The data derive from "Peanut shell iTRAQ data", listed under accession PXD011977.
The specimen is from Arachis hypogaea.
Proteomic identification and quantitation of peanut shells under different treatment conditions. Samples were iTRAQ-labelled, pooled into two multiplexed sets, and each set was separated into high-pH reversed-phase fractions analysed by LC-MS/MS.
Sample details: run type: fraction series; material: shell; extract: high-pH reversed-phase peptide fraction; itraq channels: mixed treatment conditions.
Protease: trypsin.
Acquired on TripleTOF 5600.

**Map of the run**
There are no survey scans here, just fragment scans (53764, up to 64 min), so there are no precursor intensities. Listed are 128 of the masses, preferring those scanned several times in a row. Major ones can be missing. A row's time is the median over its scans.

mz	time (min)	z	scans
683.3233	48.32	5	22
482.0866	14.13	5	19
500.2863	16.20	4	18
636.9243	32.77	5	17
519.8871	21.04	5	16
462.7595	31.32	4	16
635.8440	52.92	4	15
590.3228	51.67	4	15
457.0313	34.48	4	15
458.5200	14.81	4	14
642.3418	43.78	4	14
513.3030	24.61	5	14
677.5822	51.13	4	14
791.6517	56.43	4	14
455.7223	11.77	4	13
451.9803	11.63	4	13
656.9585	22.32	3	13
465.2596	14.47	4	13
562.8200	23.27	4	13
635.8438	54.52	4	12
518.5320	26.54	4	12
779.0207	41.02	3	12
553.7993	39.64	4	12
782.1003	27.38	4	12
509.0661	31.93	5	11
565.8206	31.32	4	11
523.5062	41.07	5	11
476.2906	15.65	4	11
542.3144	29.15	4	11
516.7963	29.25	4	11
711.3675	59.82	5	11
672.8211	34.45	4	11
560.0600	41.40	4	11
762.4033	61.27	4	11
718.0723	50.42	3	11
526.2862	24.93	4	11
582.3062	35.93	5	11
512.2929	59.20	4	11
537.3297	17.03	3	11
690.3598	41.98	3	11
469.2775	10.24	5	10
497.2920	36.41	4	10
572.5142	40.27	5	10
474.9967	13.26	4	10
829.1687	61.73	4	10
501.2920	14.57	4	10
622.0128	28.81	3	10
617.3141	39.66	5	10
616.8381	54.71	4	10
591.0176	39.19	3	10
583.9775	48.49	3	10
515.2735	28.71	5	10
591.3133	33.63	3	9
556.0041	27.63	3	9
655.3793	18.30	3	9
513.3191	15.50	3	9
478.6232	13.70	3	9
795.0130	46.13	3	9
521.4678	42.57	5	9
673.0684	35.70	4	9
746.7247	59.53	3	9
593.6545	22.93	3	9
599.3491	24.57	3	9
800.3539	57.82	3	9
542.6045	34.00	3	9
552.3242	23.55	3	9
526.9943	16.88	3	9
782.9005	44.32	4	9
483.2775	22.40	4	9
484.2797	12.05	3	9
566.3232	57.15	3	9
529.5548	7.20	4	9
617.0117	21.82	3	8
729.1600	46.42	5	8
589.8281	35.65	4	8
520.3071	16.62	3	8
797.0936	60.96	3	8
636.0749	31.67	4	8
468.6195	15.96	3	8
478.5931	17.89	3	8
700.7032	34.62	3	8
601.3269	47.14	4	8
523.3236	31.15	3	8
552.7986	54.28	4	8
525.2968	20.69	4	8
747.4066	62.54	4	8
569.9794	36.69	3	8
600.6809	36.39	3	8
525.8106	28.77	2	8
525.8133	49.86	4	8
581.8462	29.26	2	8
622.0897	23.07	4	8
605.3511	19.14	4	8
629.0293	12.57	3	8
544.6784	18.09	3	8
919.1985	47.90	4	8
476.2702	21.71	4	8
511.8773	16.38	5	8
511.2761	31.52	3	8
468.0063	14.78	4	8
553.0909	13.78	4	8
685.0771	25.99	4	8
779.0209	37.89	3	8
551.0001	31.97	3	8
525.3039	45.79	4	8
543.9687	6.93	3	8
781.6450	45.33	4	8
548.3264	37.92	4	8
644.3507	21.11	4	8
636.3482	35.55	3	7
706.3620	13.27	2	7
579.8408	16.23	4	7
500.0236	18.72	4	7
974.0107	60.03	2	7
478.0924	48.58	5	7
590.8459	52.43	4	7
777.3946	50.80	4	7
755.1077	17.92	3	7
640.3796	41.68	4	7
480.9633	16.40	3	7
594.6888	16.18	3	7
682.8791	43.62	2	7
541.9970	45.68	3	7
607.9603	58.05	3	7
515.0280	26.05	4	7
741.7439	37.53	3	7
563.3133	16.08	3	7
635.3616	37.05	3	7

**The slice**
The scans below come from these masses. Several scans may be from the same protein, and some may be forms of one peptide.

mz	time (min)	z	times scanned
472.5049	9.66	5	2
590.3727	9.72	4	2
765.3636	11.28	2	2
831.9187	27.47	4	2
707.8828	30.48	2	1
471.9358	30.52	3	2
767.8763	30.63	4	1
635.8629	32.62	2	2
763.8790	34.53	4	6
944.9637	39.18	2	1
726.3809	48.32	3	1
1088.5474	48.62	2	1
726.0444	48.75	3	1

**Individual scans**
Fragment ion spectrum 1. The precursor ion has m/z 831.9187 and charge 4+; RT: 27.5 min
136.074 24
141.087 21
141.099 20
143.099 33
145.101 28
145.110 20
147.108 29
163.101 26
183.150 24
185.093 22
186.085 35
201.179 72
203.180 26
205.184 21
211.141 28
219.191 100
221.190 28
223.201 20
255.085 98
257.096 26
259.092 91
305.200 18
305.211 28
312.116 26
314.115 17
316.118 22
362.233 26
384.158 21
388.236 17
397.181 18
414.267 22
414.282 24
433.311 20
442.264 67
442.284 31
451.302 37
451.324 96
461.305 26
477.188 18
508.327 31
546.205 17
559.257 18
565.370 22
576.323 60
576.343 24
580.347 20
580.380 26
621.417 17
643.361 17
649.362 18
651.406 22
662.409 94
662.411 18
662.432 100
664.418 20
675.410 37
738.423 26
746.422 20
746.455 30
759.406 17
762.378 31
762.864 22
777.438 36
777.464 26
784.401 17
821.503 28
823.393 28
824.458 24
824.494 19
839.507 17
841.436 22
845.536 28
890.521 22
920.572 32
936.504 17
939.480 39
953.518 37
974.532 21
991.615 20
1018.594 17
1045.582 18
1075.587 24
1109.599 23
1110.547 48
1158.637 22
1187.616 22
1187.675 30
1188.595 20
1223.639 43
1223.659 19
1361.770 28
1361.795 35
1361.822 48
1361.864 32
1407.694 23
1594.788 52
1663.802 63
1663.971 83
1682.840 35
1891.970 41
Possible identities:
- [iTRAQ8plex]-HPIGDN[Deamidated]GNLGQDASPLVMGAGQIDPNK[iTRAQ8plex], probable, 95%
Fragment assignments:
- 451.32: y1
- 442.26: b1
- 1663.80: b14-H2O
- 1594.79: b13
- 1110.55: b8
- 1223.64: b9
- 1891.97: b16
- 939.48: b6
- 777.44: y4
- 762.38: b12²⁺
- 305.21: cleaved tag
- 824.46: b5
- 414.28: a1
- 1075.59: y7
- 890.52: y5
- 565.37: y2
- 433.31: y1-H2O
- 662.41: y3
- 1018.59: y6

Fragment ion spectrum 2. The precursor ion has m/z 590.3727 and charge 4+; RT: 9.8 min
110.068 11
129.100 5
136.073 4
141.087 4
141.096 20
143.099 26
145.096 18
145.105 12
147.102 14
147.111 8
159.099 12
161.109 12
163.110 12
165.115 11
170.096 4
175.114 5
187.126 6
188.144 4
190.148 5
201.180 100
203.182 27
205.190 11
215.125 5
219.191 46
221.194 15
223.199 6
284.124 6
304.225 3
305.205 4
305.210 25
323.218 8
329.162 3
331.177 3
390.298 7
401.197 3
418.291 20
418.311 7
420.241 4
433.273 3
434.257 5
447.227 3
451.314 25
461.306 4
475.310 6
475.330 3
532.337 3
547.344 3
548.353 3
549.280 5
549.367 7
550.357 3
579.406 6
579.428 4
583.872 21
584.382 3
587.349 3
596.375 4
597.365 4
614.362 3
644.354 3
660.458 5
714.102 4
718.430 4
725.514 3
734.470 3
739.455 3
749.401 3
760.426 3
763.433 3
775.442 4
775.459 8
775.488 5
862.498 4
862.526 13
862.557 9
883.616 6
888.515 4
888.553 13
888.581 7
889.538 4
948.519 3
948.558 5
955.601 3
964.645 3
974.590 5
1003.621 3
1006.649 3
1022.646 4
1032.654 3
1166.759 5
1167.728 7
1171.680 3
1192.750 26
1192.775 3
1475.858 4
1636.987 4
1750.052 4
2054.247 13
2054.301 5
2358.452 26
Possible identities:
- [iTRAQ8plex]-IGGK[iTRAQ8plex]LDPADK[iTRAQ8plex]K[iTRAQ8plex], probable, 90%
Fragment assignments:
- 2358.45: p
- 1192.75: b6
- 305.21: cleaved tag
- 451.31: y1
- 583.87: y5²⁺
- 418.29: b1
- 390.30: a1
- 883.62: y2
- 475.31: b2
- 1475.86: b9
- 532.34: b3
- 964.65: b4

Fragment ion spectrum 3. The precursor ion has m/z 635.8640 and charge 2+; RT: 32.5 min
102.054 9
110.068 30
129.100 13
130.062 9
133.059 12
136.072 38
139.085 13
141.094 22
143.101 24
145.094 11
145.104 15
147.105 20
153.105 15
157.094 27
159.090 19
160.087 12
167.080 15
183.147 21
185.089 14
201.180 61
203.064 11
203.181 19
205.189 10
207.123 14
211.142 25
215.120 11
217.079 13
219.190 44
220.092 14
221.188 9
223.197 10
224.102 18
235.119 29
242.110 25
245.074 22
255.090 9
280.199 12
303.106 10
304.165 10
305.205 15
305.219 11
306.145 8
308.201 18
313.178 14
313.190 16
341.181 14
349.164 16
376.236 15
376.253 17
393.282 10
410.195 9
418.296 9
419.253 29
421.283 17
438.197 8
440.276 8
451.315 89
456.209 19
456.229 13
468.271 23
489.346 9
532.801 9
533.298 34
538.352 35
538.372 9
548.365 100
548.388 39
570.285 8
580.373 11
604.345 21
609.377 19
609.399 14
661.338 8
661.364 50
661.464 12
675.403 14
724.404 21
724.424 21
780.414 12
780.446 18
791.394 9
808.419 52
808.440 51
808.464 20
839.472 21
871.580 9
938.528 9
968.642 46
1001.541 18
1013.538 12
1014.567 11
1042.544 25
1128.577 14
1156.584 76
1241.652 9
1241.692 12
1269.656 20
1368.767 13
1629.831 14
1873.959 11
Possible identities:
- [Acetyl]-MEPPLLPK[iTRAQ8plex], favoured, 65%
Fragment assignments:
- 548.37: y2
- 451.32: y1
- 968.64: y6
- 661.46: y3
- 303.11: b2
- 871.58: y5
- 102.05: imm(E)

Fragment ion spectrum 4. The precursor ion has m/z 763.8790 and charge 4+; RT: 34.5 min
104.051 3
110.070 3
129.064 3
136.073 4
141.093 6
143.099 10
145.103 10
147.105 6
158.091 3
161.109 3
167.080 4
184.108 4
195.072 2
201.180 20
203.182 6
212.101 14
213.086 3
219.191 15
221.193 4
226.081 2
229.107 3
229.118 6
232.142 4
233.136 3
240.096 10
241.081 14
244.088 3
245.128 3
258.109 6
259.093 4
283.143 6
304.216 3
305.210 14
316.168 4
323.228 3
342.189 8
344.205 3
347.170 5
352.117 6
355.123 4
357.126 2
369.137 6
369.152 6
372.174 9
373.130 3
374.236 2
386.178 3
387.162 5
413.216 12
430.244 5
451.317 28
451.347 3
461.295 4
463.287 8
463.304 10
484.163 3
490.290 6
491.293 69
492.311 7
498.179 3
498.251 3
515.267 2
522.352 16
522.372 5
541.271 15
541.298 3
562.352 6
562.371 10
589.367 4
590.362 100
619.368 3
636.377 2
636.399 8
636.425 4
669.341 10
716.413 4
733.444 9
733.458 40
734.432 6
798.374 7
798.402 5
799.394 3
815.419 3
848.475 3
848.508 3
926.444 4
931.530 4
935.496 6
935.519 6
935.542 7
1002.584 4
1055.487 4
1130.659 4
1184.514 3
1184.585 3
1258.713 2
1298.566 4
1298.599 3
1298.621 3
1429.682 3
Possible identities:
- [iTRAQ8plex]-WVPPFAQQEQEENMVSDPNAK[iTRAQ8plex], secure, 99%
Fragment assignments:
- 590.36: b2
- 491.29: b1
- 451.32: y1
- 522.35: y2
- 413.22: int PPFA
- 669.34: int PPFAQQ
- 463.30: a1
- 562.37: a2
- 733.44: y4
- 636.40: y3
- 935.52: y6
- 283.14: int PNA
- 347.17: int FAQ
- 316.17: int PFA
- 1002.58: b6
- 716.41: y4-NH3
- 931.53: b5
- 619.37: y3-NH3
- 848.48: y5
- 104.05: imm(M)
- 1258.71: b8

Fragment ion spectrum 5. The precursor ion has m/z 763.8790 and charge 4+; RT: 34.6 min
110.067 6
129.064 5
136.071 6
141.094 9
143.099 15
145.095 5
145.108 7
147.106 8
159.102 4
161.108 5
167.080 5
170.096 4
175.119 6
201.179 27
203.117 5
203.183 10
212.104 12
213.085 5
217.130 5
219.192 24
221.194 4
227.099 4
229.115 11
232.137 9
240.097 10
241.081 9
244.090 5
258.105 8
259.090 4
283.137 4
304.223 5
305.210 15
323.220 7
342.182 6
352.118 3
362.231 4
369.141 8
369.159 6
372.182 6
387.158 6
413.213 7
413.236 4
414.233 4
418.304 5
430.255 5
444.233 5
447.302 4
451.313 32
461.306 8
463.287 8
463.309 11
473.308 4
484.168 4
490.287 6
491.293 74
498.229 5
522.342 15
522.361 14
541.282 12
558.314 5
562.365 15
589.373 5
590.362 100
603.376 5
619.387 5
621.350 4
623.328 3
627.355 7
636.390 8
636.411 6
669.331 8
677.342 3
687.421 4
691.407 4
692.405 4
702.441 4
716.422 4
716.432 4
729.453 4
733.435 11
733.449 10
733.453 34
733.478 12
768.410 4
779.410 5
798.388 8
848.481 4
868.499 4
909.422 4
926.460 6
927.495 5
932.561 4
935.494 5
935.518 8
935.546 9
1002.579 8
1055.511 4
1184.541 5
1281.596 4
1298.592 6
Same precursor as scan 4 and at about the same time. Recurring here: scan 4's b2, b6, y1, y2, y3, y4, y5 and y6.
Possible identities:
- [iTRAQ8plex]-WVPPFAQQEQEENMVSDPNAK[iTRAQ8plex], secure, 99%
Fragment assignments:
- 590.36: b2
- 491.29: b1
- 733.45: y4
- 451.31: y1
- 562.37: a2
- 522.36: y2
- 541.28: int PPFAQ
- 935.52: y6
- 636.39: y3
- 1002.58: b6
- 342.18: int PPF
- 687.42: b3
- 716.42: y4-NH3
- 848.48: y5

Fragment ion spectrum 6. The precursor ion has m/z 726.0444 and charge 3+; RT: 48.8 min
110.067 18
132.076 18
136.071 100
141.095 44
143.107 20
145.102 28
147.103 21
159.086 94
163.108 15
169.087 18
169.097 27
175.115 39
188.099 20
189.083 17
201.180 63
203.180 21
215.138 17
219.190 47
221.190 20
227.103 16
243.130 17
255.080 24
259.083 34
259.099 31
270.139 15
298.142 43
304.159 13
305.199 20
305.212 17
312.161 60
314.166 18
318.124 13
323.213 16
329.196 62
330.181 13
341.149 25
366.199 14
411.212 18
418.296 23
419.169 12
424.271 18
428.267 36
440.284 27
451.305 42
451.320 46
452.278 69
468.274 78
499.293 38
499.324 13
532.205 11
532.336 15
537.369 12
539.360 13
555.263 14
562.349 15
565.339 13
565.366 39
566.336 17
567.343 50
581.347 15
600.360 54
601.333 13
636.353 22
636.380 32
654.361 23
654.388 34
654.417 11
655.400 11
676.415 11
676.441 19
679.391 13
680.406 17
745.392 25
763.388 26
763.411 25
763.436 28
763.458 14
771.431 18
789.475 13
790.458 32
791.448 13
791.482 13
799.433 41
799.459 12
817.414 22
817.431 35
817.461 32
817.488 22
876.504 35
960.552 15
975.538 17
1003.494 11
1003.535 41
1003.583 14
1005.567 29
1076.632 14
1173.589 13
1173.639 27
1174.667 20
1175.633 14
Possible identities:
- [iTRAQ8plex]-YVSYWPAELYTAVPGR, secure, 99%
Fragment assignments:
- 468.27: b1
- 329.20: y3
- 312.16: y3-NH3
- 600.36: y6
- 567.34: b2
- 298.14: int PAE
- 799.43: b4-H2O
- 1003.54: b5
- 499.29: y5
- 428.27: y4
- 817.43: b4
- 876.50: y8
- 654.39: b3
- 636.38: b3-H2O
- 440.28: a1
- 1173.64: y11
- 763.41: y7
- 745.39: y7-H2O
- 975.54: a5
- 539.36: a2

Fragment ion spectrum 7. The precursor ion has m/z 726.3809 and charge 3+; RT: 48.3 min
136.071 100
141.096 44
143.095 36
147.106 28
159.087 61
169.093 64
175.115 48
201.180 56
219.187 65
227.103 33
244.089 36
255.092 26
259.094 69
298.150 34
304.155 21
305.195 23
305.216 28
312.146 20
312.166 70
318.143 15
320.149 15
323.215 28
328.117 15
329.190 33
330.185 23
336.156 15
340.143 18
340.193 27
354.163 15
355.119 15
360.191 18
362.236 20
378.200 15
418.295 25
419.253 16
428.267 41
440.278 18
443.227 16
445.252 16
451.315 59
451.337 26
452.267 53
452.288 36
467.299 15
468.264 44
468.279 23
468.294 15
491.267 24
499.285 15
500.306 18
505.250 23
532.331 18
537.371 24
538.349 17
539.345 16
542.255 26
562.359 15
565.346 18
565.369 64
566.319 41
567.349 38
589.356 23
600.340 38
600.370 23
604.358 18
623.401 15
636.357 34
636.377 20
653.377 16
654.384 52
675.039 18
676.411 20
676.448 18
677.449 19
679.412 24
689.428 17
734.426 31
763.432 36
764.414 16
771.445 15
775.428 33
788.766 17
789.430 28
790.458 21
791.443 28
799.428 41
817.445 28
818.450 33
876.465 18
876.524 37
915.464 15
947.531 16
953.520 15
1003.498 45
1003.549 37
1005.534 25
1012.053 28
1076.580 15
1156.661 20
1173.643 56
Possible identities:
- [iTRAQ8plex]-YVSYWPAELYTAVPGR with an M+1 precursor, secure, 99%
Fragment assignments:
- 312.17: y3-NH3
- 1173.64: y11
- 654.38: b3
- 175.12: y1
- 799.43: b4-H2O
- 428.27: y4
- 567.35: b2
- 600.34: y6
- 636.36: b3-H2O
- 329.19: y3
- 818.45: b4 13C
- 817.45: b4
- 305.22: cleaved tag
- 1005.53: y9
- 468.28: b1
- 440.28: a1
- 539.35: a2
- 1076.58: y10

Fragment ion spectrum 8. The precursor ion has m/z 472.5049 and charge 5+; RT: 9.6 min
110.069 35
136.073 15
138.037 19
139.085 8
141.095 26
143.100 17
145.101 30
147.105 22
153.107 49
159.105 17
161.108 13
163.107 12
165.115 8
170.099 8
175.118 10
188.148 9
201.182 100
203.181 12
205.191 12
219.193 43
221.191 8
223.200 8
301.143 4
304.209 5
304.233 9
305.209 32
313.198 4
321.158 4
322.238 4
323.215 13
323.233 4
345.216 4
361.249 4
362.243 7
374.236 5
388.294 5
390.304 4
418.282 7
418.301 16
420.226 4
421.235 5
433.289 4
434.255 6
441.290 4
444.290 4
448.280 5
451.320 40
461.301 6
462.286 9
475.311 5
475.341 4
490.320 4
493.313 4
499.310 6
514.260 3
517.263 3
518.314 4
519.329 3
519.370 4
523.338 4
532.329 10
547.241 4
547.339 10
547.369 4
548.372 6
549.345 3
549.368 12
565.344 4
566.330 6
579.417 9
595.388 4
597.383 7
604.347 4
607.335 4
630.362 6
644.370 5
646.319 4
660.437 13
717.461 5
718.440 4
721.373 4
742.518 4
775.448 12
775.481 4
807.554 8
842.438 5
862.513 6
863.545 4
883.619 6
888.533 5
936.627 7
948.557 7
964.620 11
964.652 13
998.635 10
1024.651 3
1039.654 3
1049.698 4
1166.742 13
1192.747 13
The same neutral mass as scan 2, at another charge and at about the same time. The peaks in common include scan 2's b1, b2, b4, b6, y1 and y2.
Possible identities:
- [iTRAQ8plex]-IGGK[iTRAQ8plex]LDPADK[iTRAQ8plex]K[iTRAQ8plex], probable, 90%
Fragment assignments:
- 451.32: y1
- 418.30: b1
- 964.65: b4
- 1166.74: y5
- 1192.75: b6
- 998.64: y3
- 883.62: y2
- 475.31: b2
- 390.30: a1

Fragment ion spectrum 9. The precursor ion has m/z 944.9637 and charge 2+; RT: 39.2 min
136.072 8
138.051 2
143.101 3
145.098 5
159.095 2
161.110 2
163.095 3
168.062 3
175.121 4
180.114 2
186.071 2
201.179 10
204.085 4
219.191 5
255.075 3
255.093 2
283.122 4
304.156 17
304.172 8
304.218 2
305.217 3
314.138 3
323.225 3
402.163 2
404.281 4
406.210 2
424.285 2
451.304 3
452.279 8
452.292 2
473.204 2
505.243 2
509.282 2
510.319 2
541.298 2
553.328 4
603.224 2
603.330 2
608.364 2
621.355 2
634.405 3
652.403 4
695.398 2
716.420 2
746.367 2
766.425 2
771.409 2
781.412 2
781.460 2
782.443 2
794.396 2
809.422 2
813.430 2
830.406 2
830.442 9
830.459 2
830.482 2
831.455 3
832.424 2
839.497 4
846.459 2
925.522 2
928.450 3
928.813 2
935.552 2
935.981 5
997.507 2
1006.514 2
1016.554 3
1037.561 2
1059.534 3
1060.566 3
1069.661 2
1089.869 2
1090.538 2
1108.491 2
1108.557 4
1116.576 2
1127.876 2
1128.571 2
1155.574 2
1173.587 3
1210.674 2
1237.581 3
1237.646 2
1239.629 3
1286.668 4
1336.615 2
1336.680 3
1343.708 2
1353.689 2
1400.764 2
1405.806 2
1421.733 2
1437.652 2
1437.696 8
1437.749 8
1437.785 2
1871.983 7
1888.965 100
Possible identities:
- [iTRAQ8plex]-FTVEYDNLLADER, secure, 99%
Fragment assignments:
- 1888.97: p
- 304.16: y2
- 830.44: y7
- 452.28: b1
- 1437.70: y12
- 935.98: p-H2O²⁺
- 652.40: b3
- 175.12: y1
- 553.33: b2
- 1286.67: b8
- 1237.58: y10
- 1059.53: b6
- 928.45: y8-NH3
- 1173.59: b7
- 305.22: cleaved tag
- 1336.62: y11
- 781.46: b4
- 1155.57: b7-H2O
- 1090.54: y9-H2O
- 402.16: y3-NH3
- 473.20: y4-NH3
- 813.43: y7-NH3
- 424.29: a1

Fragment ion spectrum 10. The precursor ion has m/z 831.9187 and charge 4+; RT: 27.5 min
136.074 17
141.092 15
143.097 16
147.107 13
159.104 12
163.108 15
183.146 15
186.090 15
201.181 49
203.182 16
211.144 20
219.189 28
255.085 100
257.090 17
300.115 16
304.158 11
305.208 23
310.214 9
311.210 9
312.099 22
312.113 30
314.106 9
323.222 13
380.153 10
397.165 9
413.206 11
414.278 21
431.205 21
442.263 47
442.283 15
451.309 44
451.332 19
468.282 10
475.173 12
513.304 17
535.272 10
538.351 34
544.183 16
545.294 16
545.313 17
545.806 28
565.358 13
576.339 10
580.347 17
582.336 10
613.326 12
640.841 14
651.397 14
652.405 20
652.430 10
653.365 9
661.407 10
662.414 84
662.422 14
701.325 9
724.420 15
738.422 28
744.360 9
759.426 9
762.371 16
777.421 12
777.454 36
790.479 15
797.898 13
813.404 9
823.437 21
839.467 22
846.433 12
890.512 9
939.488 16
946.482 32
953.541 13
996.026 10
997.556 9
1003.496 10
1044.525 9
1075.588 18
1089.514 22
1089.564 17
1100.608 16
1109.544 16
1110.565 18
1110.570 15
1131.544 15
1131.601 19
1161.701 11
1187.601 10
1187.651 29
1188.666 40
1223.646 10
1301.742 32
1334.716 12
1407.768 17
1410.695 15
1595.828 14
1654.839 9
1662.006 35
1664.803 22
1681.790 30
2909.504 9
Same precursor as scan 1 and at about the same time. Shared peaks include scan 1's b8, b9, b12²⁺, y2, y3, y4, y5 and y7.
Possible identities:
- [iTRAQ8plex]-HPIGDN[Deamidated]GNLGQDASPLVMGAGQIDPNK[iTRAQ8plex], probable, 95%
Fragment assignments:
- 662.41: y3
- 442.26: b1
- 451.31: y1
- 777.45: y4
- 946.48: b16²⁺
- 1681.79: b14
- 1664.80: b14-NH3
- 414.28: a1
- 652.41: b3
- 1075.59: y7
- 1110.57: b8
- 939.49: b6
- 762.37: b12²⁺
- 640.84: b10²⁺
- 797.90: b13²⁺
- 565.36: y2
- 1334.72: y10
- 1223.65: b9
- 996.03: b17²⁺
- 759.43: y4-H2O
- 310.21: int PLV
- 890.51: y5

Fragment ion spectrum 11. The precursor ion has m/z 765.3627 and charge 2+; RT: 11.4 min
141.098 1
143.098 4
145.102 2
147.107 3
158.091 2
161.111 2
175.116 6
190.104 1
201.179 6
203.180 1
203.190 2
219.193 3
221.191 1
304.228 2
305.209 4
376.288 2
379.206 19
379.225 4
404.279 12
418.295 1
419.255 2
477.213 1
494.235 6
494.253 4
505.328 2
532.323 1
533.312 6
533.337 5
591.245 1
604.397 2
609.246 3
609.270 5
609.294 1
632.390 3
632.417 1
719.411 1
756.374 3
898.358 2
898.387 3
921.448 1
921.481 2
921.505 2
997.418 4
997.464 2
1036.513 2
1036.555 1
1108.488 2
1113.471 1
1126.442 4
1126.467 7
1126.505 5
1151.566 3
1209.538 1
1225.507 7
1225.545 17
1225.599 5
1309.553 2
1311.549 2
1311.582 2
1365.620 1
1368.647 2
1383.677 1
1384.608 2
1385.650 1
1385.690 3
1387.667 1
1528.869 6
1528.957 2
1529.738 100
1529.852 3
Possible identities:
- [iTRAQ8plex]-VEVSSDDDGFR, secure, 99%
Fragment assignments:
- 1529.74: p
- 379.21: y3
- 404.28: b1
- 1126.47: y10
- 494.24: y4
- 175.12: y1
- 609.27: y5
- 997.42: y9
- 305.21: cleaved tag
- 632.39: b3
- 756.37: p-H2O²⁺
- 1036.51: b7
- 505.33: a2
- 921.48: b6
- 898.36: y8
- 376.29: a1
- 604.40: a3
- 158.09: y1-NH3
- 591.25: y5-H2O
- 719.41: b4
- 477.21: y4-NH3

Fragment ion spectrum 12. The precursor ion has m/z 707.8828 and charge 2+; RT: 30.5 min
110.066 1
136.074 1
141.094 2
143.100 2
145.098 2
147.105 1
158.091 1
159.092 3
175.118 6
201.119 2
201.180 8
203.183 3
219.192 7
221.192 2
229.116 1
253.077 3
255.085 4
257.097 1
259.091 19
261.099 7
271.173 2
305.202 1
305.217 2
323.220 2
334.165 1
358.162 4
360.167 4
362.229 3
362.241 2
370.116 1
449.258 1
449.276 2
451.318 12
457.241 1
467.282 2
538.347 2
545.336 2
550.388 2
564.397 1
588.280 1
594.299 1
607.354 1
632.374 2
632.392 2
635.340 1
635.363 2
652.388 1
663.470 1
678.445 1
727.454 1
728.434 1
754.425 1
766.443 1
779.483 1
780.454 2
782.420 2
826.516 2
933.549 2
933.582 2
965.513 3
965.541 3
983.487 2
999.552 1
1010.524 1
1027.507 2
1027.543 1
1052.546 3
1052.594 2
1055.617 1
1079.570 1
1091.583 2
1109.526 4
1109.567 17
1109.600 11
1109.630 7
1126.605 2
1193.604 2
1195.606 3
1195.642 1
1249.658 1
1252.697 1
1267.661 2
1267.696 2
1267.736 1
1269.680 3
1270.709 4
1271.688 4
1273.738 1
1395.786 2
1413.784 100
Possible identities:
- [iTRAQ8plex]-GSWFSGTVIR with an M+1 precursor, probable, 90%
Fragment assignments:
- 175.12: y1
- 159.09: imm(W)
- 362.23: b1
- 1052.55: y9
- 965.51: y8
- 271.17: y2-NH3
- 1027.51: b7
- 632.37: y6
- 545.34: y5
- 449.26: b2
- 607.35: a3
- 635.34: b3
- 158.09: y1-NH3

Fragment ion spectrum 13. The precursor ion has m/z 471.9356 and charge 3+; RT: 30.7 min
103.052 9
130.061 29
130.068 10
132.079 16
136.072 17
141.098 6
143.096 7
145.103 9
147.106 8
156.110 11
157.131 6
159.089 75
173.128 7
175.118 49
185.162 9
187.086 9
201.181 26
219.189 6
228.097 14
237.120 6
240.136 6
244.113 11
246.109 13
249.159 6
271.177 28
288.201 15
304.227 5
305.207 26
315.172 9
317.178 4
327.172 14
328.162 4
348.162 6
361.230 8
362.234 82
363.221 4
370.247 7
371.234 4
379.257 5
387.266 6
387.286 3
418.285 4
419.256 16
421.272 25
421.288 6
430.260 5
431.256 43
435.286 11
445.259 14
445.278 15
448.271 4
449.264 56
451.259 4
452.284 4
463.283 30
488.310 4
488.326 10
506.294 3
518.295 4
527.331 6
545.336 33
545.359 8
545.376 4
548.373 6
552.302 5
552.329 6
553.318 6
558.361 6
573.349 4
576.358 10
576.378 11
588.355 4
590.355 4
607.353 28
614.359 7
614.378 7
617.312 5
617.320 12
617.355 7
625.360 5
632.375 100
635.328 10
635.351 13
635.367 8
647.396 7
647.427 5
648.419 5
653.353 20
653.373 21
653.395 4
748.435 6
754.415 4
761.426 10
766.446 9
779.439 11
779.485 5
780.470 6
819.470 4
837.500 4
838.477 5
Possible identities:
- [iTRAQ8plex]-GSWFSGTVIR, secure, 99%
Fragment assignments:
- 632.38: y6
- 362.23: b1
- 159.09: imm(W)
- 449.26: b2
- 175.12: y1
- 431.26: b2-H2O
- 545.34: y5
- 271.18: y2-NH3
- 607.35: a3
- 421.27: a2
- 288.20: y2
- 228.10: int SGT-H2O
- 246.11: int SGT
- 635.35: b3
- 779.44: y7
- 488.33: y4
- 761.43: y7-H2O
- 370.25: y3-NH3
- 614.36: y6-H2O
- 527.33: y5-H2O
- 387.27: y3

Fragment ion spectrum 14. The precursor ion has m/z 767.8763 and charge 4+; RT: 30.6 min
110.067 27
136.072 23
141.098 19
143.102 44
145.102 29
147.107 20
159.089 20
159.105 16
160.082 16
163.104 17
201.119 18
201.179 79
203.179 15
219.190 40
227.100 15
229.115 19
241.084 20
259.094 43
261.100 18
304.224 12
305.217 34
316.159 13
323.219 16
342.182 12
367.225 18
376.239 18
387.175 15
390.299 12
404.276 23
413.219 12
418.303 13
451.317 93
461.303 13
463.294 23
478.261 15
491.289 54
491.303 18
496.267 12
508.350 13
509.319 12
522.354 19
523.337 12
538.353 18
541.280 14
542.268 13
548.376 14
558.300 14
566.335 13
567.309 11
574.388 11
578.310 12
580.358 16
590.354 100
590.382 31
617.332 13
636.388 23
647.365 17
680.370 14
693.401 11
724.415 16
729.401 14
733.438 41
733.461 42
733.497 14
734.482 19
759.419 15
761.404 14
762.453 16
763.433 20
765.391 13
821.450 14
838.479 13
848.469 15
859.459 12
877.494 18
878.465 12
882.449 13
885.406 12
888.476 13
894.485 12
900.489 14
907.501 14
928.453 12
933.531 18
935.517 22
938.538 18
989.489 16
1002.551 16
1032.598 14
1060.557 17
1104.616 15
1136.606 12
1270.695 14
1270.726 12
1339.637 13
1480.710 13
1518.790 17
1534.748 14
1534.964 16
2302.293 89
Compared with scan 4, the neutral mass is about 15.99 Da heavier. Shared peaks include scan 4's b1, b2, y1, y2, y3, y4, y5 and y6.
Possible identities:
- [iTRAQ8plex]-WVPPFAQQEQEENM[Oxidation]VSDPNAK[iTRAQ8plex], probable, 90%
Fragment assignments:
- 590.35: b2
- 451.32: y1
- 491.29: b1
- 733.46: y4
- 463.29: a1
- 636.39: y3
- 935.52: y6
- 159.09: imm(W)
- 522.35: y2
- 367.23: y4²⁺
- 1002.55: b6
- 848.47: y5
- 1534.75: p²⁺
- 342.18: int PPF

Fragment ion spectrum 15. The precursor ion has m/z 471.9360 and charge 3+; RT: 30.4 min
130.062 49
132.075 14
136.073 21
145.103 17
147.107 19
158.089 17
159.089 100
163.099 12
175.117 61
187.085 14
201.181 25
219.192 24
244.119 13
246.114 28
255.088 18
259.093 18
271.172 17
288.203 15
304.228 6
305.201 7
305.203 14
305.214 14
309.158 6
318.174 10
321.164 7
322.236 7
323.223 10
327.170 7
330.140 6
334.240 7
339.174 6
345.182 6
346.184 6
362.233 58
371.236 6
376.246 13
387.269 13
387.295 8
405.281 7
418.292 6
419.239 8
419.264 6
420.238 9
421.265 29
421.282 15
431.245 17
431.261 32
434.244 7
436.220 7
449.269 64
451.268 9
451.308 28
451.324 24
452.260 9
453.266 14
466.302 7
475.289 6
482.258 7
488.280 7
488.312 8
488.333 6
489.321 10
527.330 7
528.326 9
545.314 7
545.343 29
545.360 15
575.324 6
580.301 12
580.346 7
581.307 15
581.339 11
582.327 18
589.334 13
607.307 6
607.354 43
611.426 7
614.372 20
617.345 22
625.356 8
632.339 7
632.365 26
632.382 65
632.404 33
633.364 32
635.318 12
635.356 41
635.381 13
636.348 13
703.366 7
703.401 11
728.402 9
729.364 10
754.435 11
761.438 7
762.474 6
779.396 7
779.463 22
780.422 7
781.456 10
The same precursor as scan 13 and at about the same time. The peaks in common include scan 13's b1, b2, b3, y1, y2, y3, y5 and y6.
Possible identities:
- [iTRAQ8plex]-GSWFSGTVIR, secure, 99%
Fragment assignments:
- 159.09: imm(W)
- 449.27: b2
- 175.12: y1
- 362.23: b1
- 607.35: a3
- 635.36: b3
- 431.26: b2-H2O
- 421.27: a2
- 545.34: y5
- 632.37: y6
- 617.35: b3-H2O
- 614.37: y6-H2O
- 271.17: y2-NH3
- 158.09: y1-NH3
- 288.20: y2
- 305.21: cleaved tag
- 387.27: y3
- 488.31: y4
- 761.44: y7-H2O
- 527.33: y5-H2O
- 334.24: a1

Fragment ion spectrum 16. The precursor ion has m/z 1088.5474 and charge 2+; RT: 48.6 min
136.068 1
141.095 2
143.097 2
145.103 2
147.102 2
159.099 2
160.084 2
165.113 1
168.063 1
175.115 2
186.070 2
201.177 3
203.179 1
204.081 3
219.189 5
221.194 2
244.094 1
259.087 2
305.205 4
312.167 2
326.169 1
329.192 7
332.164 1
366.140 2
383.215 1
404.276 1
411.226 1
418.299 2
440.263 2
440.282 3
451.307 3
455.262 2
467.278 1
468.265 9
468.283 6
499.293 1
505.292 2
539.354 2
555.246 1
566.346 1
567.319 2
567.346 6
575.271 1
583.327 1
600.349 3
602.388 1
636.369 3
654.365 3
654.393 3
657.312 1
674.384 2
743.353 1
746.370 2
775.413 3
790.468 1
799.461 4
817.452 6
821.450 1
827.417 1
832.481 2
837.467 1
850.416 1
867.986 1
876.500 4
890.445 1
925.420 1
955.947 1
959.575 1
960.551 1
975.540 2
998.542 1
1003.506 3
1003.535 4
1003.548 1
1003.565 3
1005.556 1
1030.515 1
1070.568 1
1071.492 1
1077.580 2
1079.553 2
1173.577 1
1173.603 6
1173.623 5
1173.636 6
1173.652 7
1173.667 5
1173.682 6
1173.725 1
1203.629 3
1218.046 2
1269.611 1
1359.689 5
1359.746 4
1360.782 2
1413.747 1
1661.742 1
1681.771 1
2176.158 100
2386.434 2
Same neutral mass as scan 6, in a different charge state and at about the same time. Recurring here: that scan's b1, b2, y3, y5, y6, y8 and y11.
Possible identities:
- [iTRAQ8plex]-YVSYWPAELYTAVPGR, secure, 99%
Fragment assignments:
- 329.19: y3
- 817.45: b4
- 468.28: b1
- 567.35: b2
- 1173.62: y11
- 1359.69: y12
- 876.50: y8
- 440.28: a1
- 654.37: b3
- 636.37: b3-H2O
- 1003.51: b5
- 600.35: y6
- 746.37: y7-NH3
- 312.17: y3-NH3
- 539.35: a2
- 1079.55: p-H2O²⁺
- 1413.75: b9
- 499.29: y5
- 583.33: y6-NH3
- 1005.56: y9

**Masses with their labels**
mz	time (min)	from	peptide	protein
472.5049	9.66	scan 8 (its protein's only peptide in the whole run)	[iTRAQ8plex]-IGGK[iTRAQ8plex]LDPADK[iTRAQ8plex]K[iTRAQ8plex]	Heat shock cognate 70 kDa protein (A0A444YMG7) (rests on one peptide)
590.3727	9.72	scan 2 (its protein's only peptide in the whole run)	[iTRAQ8plex]-IGGK[iTRAQ8plex]LDPADK[iTRAQ8plex]K[iTRAQ8plex]	Heat shock cognate 70 kDa protein (A0A444YMG7) (rests on one peptide)
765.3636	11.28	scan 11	[iTRAQ8plex]-VEVSSDDDGFR	Agenet domain-containing protein (A0A444XJI9)
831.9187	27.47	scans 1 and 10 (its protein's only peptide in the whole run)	[iTRAQ8plex]-HPIGDN[Deamidated]GNLGQDASPLVMGAGQIDPNK[iTRAQ8plex]	Subtilisin-like protease SBT1.9 (A0A444XRN6) (rests on one peptide)
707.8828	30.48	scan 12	[iTRAQ8plex]-GSWFSGTVIR with an M+1 precursor	Agenet domain-containing protein (A0A444XJI9)
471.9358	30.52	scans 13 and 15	[iTRAQ8plex]-GSWFSGTVIR	Agenet domain-containing protein (A0A444XJI9)
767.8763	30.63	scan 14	[iTRAQ8plex]-WVPPFAQQEQEENM[Oxidation]VSDPNAK[iTRAQ8plex]	Agenet domain-containing protein (A0A444XJI9)
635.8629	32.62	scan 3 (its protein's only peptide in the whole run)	[Acetyl]-MEPPLLPK[iTRAQ8plex] (uncertain)	Lysine-specific demethylase (A0A444XUG9), if the peptide is right (rests on one peptide)
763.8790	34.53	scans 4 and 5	[iTRAQ8plex]-WVPPFAQQEQEENMVSDPNAK[iTRAQ8plex]	Agenet domain-containing protein (A0A444XJI9)
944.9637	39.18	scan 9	[iTRAQ8plex]-FTVEYDNLLADER	Agenet domain-containing protein (A0A444XJI9)
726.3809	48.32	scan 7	[iTRAQ8plex]-YVSYWPAELYTAVPGR with an M+1 precursor	Mannosyl-oligosaccharide glucosidase (A0A444ZS71)
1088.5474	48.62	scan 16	[iTRAQ8plex]-YVSYWPAELYTAVPGR	Mannosyl-oligosaccharide glucosidase (A0A444ZS71)
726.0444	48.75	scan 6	[iTRAQ8plex]-YVSYWPAELYTAVPGR	Mannosyl-oligosaccharide glucosidase (A0A444ZS71)

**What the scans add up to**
- Scans 4, 5, 9, 11, 12, 13, 14 and 15: 4 peptides of Agenet domain-containing protein (Ahy_B09g096273, A0A444XJI9). These scans cover residues 39-59, 66-78 and 161-181 of its 381 residues.